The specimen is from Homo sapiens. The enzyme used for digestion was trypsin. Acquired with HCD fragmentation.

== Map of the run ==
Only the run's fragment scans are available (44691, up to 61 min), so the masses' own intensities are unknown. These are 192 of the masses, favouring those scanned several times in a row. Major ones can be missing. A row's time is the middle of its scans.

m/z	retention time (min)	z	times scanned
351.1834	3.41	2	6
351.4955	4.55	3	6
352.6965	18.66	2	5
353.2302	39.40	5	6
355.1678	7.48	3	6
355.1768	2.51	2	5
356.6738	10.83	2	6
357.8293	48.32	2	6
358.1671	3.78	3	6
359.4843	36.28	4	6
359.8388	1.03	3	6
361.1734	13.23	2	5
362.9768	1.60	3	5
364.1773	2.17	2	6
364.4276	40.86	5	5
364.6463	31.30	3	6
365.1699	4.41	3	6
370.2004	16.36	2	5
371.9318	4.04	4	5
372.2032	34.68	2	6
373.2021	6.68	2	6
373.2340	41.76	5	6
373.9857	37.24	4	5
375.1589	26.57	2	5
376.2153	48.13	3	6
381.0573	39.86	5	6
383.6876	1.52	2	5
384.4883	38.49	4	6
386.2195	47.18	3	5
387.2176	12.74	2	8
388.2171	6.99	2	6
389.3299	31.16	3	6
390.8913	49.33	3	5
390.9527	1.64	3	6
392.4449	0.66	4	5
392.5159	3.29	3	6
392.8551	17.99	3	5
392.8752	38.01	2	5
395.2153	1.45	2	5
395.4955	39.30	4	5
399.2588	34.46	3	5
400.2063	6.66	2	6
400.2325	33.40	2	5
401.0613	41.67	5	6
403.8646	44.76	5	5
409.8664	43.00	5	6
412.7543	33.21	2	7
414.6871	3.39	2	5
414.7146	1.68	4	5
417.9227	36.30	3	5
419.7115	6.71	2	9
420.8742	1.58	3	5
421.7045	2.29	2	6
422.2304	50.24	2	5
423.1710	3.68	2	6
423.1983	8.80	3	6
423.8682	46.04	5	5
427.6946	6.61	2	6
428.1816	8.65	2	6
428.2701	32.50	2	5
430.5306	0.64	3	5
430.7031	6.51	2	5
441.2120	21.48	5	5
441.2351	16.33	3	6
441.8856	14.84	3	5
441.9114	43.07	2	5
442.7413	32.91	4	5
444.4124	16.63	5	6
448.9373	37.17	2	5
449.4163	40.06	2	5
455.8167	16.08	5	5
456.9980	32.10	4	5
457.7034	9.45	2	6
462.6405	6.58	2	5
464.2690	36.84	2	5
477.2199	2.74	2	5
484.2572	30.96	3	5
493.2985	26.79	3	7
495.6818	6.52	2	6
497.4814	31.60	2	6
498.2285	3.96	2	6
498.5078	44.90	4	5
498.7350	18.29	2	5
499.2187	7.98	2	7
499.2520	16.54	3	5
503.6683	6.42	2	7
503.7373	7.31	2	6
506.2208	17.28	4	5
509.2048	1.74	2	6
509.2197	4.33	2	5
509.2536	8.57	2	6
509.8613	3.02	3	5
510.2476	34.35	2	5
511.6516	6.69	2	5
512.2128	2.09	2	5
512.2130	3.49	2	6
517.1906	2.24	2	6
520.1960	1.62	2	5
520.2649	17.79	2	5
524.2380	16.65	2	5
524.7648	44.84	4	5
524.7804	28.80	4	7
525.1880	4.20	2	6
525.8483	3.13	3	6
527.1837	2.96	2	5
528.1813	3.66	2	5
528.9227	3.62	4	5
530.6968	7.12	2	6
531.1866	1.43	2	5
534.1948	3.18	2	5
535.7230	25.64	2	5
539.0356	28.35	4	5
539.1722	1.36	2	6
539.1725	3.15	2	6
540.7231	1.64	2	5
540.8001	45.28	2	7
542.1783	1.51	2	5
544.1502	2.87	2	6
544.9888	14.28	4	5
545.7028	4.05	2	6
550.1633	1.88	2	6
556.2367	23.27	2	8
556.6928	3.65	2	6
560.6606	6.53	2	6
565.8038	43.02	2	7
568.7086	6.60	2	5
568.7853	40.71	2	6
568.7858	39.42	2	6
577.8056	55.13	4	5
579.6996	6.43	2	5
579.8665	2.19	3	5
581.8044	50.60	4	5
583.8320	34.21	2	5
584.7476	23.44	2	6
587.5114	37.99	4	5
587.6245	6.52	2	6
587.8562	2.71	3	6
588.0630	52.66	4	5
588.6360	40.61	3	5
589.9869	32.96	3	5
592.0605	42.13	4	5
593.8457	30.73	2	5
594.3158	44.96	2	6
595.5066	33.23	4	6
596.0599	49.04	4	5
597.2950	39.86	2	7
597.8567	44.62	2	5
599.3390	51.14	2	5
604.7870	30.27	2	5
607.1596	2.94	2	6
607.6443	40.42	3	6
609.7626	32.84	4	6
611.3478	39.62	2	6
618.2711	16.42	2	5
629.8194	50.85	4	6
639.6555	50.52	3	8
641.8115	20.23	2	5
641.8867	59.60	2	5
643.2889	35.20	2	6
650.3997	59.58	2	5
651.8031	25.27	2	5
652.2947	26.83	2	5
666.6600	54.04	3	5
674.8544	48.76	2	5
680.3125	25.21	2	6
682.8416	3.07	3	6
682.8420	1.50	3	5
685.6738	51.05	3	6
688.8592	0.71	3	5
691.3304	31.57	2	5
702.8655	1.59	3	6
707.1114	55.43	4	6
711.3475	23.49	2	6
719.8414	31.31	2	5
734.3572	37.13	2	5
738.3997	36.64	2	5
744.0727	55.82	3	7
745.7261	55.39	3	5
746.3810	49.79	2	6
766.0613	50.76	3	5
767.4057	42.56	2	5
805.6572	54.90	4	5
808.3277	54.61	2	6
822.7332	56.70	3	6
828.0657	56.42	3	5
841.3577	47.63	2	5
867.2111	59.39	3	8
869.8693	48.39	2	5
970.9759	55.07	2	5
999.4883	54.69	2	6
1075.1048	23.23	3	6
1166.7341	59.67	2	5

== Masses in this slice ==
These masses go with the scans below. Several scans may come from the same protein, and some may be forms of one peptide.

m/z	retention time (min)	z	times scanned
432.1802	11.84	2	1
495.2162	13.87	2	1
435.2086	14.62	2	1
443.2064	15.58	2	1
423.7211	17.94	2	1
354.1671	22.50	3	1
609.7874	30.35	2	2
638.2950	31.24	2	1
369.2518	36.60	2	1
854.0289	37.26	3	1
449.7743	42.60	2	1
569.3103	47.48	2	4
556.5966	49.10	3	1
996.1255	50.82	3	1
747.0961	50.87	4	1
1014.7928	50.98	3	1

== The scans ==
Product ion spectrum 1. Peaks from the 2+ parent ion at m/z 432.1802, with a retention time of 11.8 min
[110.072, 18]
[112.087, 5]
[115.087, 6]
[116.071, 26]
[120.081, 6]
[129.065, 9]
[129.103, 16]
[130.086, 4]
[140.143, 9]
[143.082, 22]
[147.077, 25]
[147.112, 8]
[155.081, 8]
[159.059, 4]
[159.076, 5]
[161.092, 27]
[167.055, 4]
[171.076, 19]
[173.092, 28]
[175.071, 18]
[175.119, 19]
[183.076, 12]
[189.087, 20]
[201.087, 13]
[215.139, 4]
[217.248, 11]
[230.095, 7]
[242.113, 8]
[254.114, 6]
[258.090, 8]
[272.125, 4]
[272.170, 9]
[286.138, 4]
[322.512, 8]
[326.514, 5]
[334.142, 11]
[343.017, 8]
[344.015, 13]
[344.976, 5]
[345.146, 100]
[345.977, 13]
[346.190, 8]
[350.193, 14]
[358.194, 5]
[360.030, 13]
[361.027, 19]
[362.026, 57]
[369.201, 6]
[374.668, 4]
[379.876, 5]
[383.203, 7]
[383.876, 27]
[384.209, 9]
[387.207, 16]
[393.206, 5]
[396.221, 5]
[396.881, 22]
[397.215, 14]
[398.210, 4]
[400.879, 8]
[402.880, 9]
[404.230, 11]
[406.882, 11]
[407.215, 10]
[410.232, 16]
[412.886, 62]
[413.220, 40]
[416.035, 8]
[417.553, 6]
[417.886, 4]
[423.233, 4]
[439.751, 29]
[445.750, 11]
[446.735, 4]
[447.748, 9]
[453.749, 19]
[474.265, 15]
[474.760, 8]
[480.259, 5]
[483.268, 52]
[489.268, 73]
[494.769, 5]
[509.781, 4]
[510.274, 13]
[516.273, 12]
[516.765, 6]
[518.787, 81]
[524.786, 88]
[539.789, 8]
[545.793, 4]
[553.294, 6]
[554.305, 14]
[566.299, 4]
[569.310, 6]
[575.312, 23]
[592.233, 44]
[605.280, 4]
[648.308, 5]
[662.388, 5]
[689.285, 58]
Shortlist:
* SSPC(+57.02)C(+57.02)PR (prob. 0.70)
Identified fragments: [(112.087, "R-NH3 immonium"), (147.077, "a2"), (175.071, "b2"), (175.119, "y1"), (254.114, "b3-H2O"), (272.125, "b3"), (272.170, "y2"), (345.146, "y5 2+"), (592.233, "y4"), (689.285, "y5")]

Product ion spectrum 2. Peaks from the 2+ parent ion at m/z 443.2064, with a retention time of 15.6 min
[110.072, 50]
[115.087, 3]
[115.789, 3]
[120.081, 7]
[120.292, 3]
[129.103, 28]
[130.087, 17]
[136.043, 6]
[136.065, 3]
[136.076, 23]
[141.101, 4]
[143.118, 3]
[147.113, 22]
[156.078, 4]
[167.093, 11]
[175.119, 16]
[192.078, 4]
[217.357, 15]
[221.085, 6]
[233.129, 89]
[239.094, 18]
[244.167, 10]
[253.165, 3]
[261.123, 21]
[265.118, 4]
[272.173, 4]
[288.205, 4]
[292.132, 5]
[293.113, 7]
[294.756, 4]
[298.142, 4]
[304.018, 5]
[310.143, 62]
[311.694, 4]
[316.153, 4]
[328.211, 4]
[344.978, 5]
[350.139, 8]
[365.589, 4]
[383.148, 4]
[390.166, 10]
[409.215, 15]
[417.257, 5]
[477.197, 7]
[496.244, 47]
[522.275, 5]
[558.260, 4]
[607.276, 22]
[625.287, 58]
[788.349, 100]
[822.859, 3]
Shortlist:
* M(+15.99)LESVM(+31.99)K (prob. 0.90)
Identified fragments: [(129.103, "y1-H2O"), (130.087, "y1-NH3"), (147.113, "y1"), (233.129, "a2"), (261.123, "b2"), (292.132, "y2-H2O"), (293.113, "y2-NH3"), (298.142, "int. ESV-H2O"), (310.143, "y2"), (316.153, "int. ESV"), (350.139, "int. SVM(+31.99)"), (390.166, "b3"), (409.215, "y3"), (477.197, "b4"), (496.244, "y4"), (558.260, "b5-H2O"), (607.276, "y5-H2O"), (625.287, "y5")]

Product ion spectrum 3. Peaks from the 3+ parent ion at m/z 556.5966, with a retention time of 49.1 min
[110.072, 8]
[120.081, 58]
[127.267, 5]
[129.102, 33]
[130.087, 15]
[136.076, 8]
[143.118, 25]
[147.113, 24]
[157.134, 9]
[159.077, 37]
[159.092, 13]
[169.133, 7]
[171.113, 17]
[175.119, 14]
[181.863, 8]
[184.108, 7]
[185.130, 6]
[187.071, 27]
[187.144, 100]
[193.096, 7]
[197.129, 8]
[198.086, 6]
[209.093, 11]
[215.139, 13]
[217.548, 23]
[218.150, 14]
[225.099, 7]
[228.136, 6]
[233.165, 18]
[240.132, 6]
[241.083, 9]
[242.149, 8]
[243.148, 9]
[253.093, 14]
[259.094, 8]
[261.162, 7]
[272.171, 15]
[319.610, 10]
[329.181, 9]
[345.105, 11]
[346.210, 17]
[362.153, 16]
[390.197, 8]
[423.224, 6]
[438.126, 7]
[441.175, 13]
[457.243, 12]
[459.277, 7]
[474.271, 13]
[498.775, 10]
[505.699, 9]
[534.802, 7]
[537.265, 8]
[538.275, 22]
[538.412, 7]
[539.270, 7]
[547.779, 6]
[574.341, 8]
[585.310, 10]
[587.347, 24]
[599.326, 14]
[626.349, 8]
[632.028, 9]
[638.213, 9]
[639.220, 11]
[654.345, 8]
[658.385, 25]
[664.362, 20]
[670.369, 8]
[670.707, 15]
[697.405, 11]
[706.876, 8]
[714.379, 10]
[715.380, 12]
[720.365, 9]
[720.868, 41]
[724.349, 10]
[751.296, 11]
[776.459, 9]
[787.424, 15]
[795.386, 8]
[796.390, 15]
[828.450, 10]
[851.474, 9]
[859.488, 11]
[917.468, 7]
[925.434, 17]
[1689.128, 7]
Shortlist: unidentified

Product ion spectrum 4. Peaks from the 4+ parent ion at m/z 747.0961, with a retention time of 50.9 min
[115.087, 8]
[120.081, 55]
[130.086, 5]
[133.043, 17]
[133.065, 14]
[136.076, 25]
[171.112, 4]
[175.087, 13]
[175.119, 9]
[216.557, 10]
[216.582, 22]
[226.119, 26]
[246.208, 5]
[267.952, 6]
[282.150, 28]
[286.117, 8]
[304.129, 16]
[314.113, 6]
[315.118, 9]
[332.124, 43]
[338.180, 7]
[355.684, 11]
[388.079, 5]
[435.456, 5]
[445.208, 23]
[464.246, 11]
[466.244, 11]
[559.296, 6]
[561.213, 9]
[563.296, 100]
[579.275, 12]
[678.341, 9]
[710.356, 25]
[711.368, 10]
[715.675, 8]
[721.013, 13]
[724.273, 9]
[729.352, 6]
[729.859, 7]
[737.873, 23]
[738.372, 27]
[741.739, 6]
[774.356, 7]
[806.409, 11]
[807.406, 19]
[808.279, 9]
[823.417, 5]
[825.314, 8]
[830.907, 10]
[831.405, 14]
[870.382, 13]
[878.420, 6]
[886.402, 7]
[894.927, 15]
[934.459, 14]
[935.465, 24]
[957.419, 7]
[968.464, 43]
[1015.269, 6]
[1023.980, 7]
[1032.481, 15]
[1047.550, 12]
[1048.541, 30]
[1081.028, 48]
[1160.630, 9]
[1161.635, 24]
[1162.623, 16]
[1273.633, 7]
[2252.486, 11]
Shortlist:
* ATC(+57.02)NNYTPQFQLRPSYSSC(+57.02)FPQYR (prob. 0.99)
Identified fragments: [(120.081, "F immonium"), (133.043, "C(cam) immonium"), (136.076, "Y immonium"), (175.119, "y1"), (226.119, "int. PQ"), (282.150, "y4 2+"), (315.118, "b3-H2O"), (338.180, "y2"), (355.684, "y5 2+"), (466.244, "y3"), (561.213, "b5"), (563.296, "y4"), (710.356, "y5"), (721.013, "y17 3+"), (724.273, "b6"), (774.356, "y12 2+"), (808.279, "b7-NH3"), (825.314, "b7"), (830.907, "y13 2+"), (831.405, "y13 2+ isotope"), (870.382, "y6"), (886.402, "y14-NH3 2+"), (894.927, "y14 2+"), (957.419, "y7"), (968.464, "y15 2+"), (1023.980, "y16-NH3 2+"), (1032.481, "y16 2+"), (1081.028, "y17 2+")]

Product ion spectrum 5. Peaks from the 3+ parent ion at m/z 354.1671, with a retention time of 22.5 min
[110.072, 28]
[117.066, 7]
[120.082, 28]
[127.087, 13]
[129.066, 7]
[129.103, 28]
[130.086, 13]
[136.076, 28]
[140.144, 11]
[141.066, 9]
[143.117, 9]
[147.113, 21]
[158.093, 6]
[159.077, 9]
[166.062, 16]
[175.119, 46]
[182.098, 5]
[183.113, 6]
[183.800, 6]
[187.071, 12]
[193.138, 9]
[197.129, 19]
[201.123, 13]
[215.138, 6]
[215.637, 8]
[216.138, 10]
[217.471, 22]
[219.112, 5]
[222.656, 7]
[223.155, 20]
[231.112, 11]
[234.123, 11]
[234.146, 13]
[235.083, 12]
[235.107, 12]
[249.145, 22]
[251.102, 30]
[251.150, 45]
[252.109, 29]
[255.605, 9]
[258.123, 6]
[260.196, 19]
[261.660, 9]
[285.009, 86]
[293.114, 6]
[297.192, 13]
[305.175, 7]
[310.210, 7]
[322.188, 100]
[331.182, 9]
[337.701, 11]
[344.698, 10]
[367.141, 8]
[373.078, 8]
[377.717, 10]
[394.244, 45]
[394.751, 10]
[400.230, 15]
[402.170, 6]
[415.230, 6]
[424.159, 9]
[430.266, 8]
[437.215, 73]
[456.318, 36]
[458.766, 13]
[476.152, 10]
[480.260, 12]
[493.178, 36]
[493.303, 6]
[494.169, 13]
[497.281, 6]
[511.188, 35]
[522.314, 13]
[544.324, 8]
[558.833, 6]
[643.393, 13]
Shortlist:
* NHDGSIDFR (prob. 0.99)
Identified fragments: [(110.072, "H immonium"), (120.082, "F immonium"), (158.093, "y1-NH3"), (175.119, "y1"), (219.112, "y3 2+"), (235.083, "b2-NH3"), (252.109, "b2"), (322.188, "y2"), (367.141, "b3"), (424.159, "b4"), (437.215, "y3"), (493.178, "b5-H2O"), (494.169, "b5-NH3"), (511.188, "b5")]

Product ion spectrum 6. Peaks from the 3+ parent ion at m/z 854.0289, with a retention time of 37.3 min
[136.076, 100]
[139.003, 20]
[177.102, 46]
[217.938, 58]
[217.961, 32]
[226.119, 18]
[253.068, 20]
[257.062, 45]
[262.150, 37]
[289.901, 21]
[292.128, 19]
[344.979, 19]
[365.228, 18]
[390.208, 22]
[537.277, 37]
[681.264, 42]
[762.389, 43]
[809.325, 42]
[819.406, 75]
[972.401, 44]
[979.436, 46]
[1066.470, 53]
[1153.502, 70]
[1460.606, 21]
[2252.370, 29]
Shortlist:
* (+57.02)-FSTQC(+57.02)QYQGSYSSC(+57.02)GPQFQSR (prob. 0.70)
Identified fragments: [(136.076, "Y immonium"), (177.102, "a1"), (226.119, "int. PQ"), (262.150, "y2"), (292.128, "b2"), (390.208, "y3"), (537.277, "y4"), (681.264, "b5"), (762.389, "y6"), (809.325, "b6"), (819.406, "y7"), (979.436, "y8"), (1066.470, "y9"), (1153.502, "y10"), (1460.606, "y13")]

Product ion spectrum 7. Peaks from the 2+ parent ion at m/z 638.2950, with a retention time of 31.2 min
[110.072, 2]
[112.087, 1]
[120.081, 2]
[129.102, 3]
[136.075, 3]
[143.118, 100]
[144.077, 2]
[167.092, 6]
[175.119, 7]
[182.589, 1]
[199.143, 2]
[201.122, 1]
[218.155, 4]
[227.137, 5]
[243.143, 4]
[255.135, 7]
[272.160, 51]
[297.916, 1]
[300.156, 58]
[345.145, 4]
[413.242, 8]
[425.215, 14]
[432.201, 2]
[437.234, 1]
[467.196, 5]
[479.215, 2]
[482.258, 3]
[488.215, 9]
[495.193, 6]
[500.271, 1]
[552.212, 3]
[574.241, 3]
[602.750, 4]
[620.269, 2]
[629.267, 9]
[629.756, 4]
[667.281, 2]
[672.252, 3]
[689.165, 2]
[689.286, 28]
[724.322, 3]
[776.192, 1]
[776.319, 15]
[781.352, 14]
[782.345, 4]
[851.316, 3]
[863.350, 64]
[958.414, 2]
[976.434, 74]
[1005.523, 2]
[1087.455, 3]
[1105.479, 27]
Shortlist:
* (+57.02)-IEISSPC(+57.02)C(+57.02)PR (prob. 0.80)
Identified fragments: [(112.087, "R-NH3 immonium"), (143.118, "a1"), (175.119, "y1"), (201.122, "int. IS"), (272.160, "a2"), (300.156, "b2"), (345.145, "y5 2+"), (413.242, "b3"), (432.201, "y3"), (482.258, "b4-H2O"), (500.271, "b4"), (672.252, "y5-NH3"), (689.286, "y5"), (776.319, "y6"), (863.350, "y7"), (958.414, "y8-H2O"), (976.434, "y8"), (1087.455, "y9-H2O"), (1105.479, "y9")]

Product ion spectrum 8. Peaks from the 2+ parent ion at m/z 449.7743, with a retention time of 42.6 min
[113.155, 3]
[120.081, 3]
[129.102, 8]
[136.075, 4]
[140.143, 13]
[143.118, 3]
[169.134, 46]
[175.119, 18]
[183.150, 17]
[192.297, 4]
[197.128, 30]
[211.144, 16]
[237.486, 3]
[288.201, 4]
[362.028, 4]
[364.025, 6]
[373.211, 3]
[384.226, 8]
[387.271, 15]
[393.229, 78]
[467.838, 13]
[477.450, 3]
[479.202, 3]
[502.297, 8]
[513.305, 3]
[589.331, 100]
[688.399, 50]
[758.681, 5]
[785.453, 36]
Shortlist:
* LPVSDVLR (prob. 0.99)
Identified fragments: [(169.134, "int. PV-CO"), (175.119, "y1"), (183.150, "a2"), (197.128, "int. PV"), (211.144, "b2"), (288.201, "y2"), (384.226, "y7-H2O 2+"), (387.271, "y3"), (393.229, "y7 2+"), (502.297, "y4"), (589.331, "y5"), (688.399, "y6"), (785.453, "y7")]

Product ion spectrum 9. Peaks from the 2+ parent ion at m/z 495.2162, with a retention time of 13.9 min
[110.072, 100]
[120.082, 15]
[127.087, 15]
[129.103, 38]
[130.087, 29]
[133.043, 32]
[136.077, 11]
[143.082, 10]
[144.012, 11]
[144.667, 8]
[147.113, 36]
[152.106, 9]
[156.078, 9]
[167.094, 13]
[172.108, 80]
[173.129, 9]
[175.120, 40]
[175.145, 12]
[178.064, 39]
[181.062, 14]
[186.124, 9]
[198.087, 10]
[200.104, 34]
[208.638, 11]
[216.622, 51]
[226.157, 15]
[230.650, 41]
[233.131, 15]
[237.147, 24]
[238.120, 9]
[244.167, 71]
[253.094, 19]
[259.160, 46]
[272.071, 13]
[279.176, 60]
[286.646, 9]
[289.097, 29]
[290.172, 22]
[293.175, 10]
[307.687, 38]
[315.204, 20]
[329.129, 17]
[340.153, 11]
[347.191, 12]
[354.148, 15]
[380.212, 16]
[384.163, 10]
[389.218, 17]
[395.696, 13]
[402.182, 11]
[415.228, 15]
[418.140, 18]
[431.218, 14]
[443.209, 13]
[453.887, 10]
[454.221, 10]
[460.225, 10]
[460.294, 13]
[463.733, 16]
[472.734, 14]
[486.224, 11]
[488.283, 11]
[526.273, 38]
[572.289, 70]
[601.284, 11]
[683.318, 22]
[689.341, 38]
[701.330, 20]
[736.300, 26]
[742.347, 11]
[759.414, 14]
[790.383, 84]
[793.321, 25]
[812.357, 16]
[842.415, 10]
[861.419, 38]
Shortlist:
* C(+57.02)QEPC(+57.02)APK (prob. 0.99)
Identified fragments: [(129.103, "y1-H2O"), (130.087, "y1-NH3"), (133.043, "a1"), (147.113, "y1"), (226.157, "y2-H2O"), (238.120, "y4 2+"), (244.167, "y2"), (272.071, "b2-NH3"), (286.646, "y5 2+"), (289.097, "b2"), (315.204, "y3"), (329.129, "int. PC(+57.02)A"), (418.140, "b3"), (572.289, "y5"), (683.318, "y6-H2O"), (701.330, "y6"), (812.357, "y7-NH3")]

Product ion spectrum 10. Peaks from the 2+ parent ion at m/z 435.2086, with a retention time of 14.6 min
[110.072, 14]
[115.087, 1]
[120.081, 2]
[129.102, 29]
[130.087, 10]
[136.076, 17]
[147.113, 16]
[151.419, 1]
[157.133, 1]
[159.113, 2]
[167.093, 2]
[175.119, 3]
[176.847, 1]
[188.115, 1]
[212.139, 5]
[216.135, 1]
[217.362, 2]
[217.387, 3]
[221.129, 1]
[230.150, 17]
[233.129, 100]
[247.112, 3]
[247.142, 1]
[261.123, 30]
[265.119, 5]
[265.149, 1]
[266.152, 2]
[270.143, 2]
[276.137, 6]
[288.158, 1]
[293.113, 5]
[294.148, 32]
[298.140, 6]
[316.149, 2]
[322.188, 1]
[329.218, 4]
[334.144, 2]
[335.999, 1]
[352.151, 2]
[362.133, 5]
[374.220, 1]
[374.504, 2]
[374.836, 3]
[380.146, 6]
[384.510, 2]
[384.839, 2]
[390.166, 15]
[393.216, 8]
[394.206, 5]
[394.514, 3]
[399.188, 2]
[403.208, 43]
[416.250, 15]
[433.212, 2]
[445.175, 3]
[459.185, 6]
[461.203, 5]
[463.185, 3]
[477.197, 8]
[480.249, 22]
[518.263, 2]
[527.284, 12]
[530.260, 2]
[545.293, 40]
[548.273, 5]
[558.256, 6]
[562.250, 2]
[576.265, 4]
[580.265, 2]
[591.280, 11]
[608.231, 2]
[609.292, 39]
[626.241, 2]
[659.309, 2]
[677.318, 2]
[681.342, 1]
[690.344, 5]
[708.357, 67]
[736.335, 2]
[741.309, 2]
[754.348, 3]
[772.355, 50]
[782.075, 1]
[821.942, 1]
Shortlist:
* PYESVM(+15.99)K (prob. 0.90)
Identified fragments: [(129.102, "y1-H2O"), (130.087, "y1-NH3"), (136.076, "Y immonium"), (147.113, "y1"), (230.150, "y2-CH4SO"), (233.129, "a2"), (247.112, "int. VM(+15.99)"), (261.123, "b2"), (265.119, "int. YE-CO"), (276.137, "y2-H2O"), (293.113, "int. YE"), (294.148, "y2"), (298.140, "int. ESV-H2O"), (316.149, "int. ESV"), (329.218, "y3-CH4SO"), (334.144, "int. SVM(+15.99)"), (362.133, "int. YES-H2O"), (380.146, "int. YES"), (390.166, "b3"), (393.216, "y3"), (403.208, "parent-CH4SO 2+"), (416.250, "y4-CH4SO"), (459.185, "b4-H2O"), (463.185, "int. ESVM(+15.99)"), (477.197, "b4"), (480.249, "y4"), (545.293, "y5-CH4SO"), (548.273, "a5"), (558.256, "b5-H2O"), (576.265, "b5"), (591.280, "y5-H2O"), (609.292, "y5"), (708.357, "y6-CH4SO"), (754.348, "y6-H2O"), (772.355, "y6")]

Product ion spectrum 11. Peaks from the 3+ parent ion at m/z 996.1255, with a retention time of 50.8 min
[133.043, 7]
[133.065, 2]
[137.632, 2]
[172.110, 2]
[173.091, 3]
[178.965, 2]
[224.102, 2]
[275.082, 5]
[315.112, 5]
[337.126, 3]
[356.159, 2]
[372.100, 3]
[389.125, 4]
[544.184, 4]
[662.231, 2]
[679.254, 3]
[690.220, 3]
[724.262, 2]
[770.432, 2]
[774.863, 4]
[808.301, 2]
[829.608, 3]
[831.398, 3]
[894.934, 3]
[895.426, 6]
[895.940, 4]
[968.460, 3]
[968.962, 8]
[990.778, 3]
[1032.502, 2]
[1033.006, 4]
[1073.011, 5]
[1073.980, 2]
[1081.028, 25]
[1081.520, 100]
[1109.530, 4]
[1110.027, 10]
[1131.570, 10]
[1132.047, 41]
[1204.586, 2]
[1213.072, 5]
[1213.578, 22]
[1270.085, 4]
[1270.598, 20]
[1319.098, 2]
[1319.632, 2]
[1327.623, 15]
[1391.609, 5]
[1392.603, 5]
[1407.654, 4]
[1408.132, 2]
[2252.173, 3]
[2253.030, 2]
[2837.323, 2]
Compared with scan 4, the neutral mass is about 1.00 Da heavier. Shifted by that mass, divided by the ion's charge: scan 4's y12 2+ to 774.863, y13 2+ to 831.398, y14 2+ to 895.426, y15 2+ to 968.962, y17 2+ to 1081.520.
Shortlist:
* ATC(+57.02)NNYTPQFQLRPSYSSC(+57.02)FPQ(+0.98)YR (prob. 0.75)
Identified fragments: [(133.043, "C(cam) immonium"), (173.091, "b2"), (275.082, "int. C(+57.02)N"), (315.112, "b3-H2O"), (389.125, "int. C(+57.02)NN"), (544.184, "b5-NH3"), (774.863, "y12 2+"), (808.301, "b7-NH3"), (831.398, "y13 2+"), (895.426, "y14 2+"), (968.962, "y15 2+"), (1073.011, "y17-NH3 2+"), (1081.520, "y17 2+"), (1132.047, "y18 2+"), (1213.578, "y19 2+"), (1270.598, "y20 2+"), (1319.098, "y21-NH3 2+"), (1327.623, "y21 2+"), (1392.603, "y11")]

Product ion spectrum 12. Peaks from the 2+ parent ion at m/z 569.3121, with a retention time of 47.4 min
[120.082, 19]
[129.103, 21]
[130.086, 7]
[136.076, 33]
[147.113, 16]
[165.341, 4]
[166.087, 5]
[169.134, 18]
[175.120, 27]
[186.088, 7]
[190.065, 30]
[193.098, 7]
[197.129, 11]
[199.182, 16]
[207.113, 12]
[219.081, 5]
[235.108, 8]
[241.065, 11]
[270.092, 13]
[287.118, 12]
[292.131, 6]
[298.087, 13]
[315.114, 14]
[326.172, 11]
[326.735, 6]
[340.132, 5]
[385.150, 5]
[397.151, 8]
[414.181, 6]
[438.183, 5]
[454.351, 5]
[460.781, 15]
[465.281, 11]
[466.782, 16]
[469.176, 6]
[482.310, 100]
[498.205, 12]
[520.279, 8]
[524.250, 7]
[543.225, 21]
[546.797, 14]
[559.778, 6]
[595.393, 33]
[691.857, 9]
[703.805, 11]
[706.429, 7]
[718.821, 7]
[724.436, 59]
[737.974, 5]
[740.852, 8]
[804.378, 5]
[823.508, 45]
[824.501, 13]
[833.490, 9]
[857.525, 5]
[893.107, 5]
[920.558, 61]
Shortlist:
* (+57.02)-C(+57.02)PVEIPPIR (prob. 0.90)
Identified fragments: [(169.134, "int. PV-CO"), (175.120, "y1"), (190.065, "a1"), (197.129, "int. PV"), (287.118, "a2"), (315.114, "b2"), (326.172, "int. PVE"), (414.181, "b3"), (460.781, "y8 2+"), (465.281, "y4-NH3"), (482.310, "y4"), (543.225, "b4"), (595.393, "y5"), (706.429, "y6-H2O"), (724.436, "y6"), (823.508, "y7"), (920.558, "y8")]

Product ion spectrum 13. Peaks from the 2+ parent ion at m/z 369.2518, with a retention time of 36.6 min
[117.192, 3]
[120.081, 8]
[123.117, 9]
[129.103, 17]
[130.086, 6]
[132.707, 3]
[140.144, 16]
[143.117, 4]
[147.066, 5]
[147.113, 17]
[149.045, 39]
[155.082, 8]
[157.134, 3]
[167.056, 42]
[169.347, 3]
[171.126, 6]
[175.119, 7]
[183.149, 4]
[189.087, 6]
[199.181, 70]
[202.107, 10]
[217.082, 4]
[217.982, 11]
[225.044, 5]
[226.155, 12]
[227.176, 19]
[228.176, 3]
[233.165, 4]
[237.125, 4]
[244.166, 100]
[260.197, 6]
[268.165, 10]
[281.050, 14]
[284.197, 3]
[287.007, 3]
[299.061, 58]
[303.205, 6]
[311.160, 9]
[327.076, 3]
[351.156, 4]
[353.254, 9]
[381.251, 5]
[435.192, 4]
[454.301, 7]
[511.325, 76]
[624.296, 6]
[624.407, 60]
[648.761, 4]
Shortlist:
* ILGPLPK (prob. 0.98)
Identified fragments: [(129.103, "y1-H2O"), (130.086, "y1-NH3"), (147.113, "y1"), (155.082, "int. GP"), (199.181, "a2"), (226.155, "y2-H2O"), (227.176, "b2"), (244.166, "y2"), (268.165, "int. LGP"), (284.197, "b3"), (353.254, "a4"), (381.251, "b4"), (454.301, "y4"), (511.325, "y5"), (624.407, "y6")]

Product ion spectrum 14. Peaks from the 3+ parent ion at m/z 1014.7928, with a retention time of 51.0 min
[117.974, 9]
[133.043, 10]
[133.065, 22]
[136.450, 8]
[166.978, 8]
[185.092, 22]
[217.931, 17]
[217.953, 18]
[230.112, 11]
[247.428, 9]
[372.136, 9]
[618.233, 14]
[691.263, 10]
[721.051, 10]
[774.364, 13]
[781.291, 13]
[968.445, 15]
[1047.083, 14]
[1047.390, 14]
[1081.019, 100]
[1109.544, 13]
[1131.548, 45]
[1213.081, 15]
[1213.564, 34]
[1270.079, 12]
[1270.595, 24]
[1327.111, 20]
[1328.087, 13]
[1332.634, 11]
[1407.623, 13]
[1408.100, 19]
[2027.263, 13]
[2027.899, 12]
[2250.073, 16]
Shortlist:
* (+57.02)-ATC(+57.02)NNYTPQFQLRPSYSSC(+57.02)FPQYR (prob. 0.40)
Identified fragments: [(133.043, "C(cam) immonium"), (185.092, "int. PS"), (230.112, "b2"), (372.136, "b3-H2O"), (618.233, "b5"), (774.364, "y12 2+"), (781.291, "b6"), (968.445, "y15 2+"), (1081.019, "y17 2+"), (1131.548, "y18 2+"), (1213.081, "y19 2+"), (1270.079, "y20 2+"), (1327.111, "y21 2+")]

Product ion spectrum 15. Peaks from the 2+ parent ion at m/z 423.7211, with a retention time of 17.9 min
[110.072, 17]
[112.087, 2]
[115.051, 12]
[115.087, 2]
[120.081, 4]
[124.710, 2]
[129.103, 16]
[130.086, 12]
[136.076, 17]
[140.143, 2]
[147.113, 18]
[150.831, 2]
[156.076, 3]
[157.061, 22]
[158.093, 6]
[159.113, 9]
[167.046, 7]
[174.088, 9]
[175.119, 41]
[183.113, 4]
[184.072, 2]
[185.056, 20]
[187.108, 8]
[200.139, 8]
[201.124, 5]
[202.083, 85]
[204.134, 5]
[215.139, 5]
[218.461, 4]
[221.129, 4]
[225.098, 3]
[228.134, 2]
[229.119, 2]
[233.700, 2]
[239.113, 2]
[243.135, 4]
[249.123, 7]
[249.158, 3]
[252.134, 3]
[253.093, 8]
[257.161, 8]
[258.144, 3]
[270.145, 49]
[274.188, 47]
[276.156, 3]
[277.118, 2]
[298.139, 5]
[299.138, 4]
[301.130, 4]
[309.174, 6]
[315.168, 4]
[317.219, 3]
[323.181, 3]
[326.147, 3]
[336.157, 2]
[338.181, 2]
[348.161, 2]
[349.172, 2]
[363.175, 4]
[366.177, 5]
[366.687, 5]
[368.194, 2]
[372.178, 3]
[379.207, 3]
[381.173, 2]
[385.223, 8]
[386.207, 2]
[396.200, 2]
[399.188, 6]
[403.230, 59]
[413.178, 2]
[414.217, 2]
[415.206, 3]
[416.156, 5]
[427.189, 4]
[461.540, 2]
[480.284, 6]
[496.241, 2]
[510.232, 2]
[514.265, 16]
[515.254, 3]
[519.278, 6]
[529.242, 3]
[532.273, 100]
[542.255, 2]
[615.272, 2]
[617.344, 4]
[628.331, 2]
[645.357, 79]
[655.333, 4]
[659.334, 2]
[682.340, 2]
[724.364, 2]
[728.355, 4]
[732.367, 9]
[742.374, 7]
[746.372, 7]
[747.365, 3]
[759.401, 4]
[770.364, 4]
Shortlist: unknown

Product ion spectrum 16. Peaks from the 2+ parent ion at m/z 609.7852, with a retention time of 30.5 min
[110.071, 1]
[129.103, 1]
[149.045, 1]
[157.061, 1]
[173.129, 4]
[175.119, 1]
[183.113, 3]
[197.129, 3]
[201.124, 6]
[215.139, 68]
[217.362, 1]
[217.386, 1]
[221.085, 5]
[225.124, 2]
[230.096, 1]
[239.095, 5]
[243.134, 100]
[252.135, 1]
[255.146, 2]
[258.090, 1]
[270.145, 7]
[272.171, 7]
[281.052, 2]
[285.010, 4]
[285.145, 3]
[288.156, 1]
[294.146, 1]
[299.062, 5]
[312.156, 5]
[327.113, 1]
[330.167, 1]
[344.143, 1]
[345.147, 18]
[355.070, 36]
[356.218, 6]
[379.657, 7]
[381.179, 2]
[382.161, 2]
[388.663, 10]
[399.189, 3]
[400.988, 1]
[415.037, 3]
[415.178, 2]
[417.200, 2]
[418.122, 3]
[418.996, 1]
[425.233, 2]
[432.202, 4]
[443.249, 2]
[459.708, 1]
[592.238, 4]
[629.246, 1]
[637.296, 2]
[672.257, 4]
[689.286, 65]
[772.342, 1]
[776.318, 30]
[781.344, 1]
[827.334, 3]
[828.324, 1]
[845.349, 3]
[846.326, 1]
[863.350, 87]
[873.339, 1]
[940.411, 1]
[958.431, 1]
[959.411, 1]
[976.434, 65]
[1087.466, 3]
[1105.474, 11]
Shortlist:
* IEISSPC(+57.02)C(+57.02)PR (prob. 0.99)
Identified fragments: [(173.129, "int. IS-CO"), (175.119, "y1"), (183.113, "int. IS-H2O"), (201.124, "int. IS"), (215.139, "a2"), (225.124, "b2-H2O"), (230.096, "int. PC(+57.02)-CO"), (243.134, "b2"), (255.146, "y2-NH3"), (258.090, "int. PC(+57.02)"), (270.145, "int. ISS-H2O"), (272.171, "y2"), (288.156, "int. ISS"), (312.156, "int. EIS-H2O"), (330.167, "int. EIS"), (345.147, "y5 2+"), (356.218, "b3"), (379.657, "y6-H2O 2+"), (388.663, "y6 2+"), (415.178, "y3-NH3"), (417.200, "int. EISS"), (418.122, "int. PC(+57.02)C(+57.02)"), (432.202, "y3"), (443.249, "b4"), (592.238, "y4"), (672.257, "y5-NH3"), (689.286, "y5"), (776.318, "y6"), (846.326, "y7-NH3"), (863.350, "y7"), (958.431, "y8-H2O"), (959.411, "y8-NH3"), (976.434, "y8"), (1087.466, "y9-H2O"), (1105.474, "y9")]

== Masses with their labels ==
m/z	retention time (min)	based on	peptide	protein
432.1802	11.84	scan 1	SSPC(+57.02)C(+57.02)PR (uncertain)	KPRP (or a close relative), a contaminant, if the peptide is right
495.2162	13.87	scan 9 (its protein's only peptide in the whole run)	C(+57.02)QEPC(+57.02)APK	SPRR5 (rests on one peptide)
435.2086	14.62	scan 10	PYESVM(+15.99)K	-
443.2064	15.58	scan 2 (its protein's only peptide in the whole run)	M(+15.99)LESVM(+31.99)K	HMGCLL1 (rests on one peptide)
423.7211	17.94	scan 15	unlabelled	-
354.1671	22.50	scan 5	NHDGSIDFR	LPCAT2
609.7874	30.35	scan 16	IEISSPC(+57.02)C(+57.02)PR	KPRP (or a close relative), a contaminant
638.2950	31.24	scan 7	(+57.02)-IEISSPC(+57.02)C(+57.02)PR (uncertain)	KPRP (or a close relative), a contaminant, if the peptide is right
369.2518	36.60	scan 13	ILGPLPK	CLK1
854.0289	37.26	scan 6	(+57.02)-FSTQC(+57.02)QYQGSYSSC(+57.02)GPQFQSR (uncertain)	KPRP (or a close relative), a contaminant, if the peptide is right
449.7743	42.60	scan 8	LPVSDVLR	LPCAT2
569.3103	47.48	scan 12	(+57.02)-C(+57.02)PVEIPPIR	KPRP (or a close relative), a contaminant
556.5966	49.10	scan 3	unlabelled	-
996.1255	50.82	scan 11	ATC(+57.02)NNYTPQFQLRPSYSSC(+57.02)FPQ(+0.98)YR (uncertain)	KPRP (or a close relative), a contaminant, if the peptide is right
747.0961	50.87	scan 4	ATC(+57.02)NNYTPQFQLRPSYSSC(+57.02)FPQYR	KPRP (or a close relative), a contaminant
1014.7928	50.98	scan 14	(+57.02)-ATC(+57.02)NNYTPQFQLRPSYSSC(+57.02)FPQYR (only a guess)	KPRP (or a close relative), a contaminant, if the peptide is right

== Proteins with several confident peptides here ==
- Scans 4, 12 and 16: 3 peptides of Keratinocyte proline-rich protein (KPRP, Q5T749), a common contaminant. These scans cover residues 199-222, 327-336 and 343-351 of its 579 residues. Scans 1, 6, 7, 11 and 14 may belong here too.
- Scans 5 and 8: 2 peptides of Lysophosphatidylcholine acyltransferase 2 (LPCAT2, Q7L5N7). These scans cover residues 390-397 and 406-414 of its 544 residues.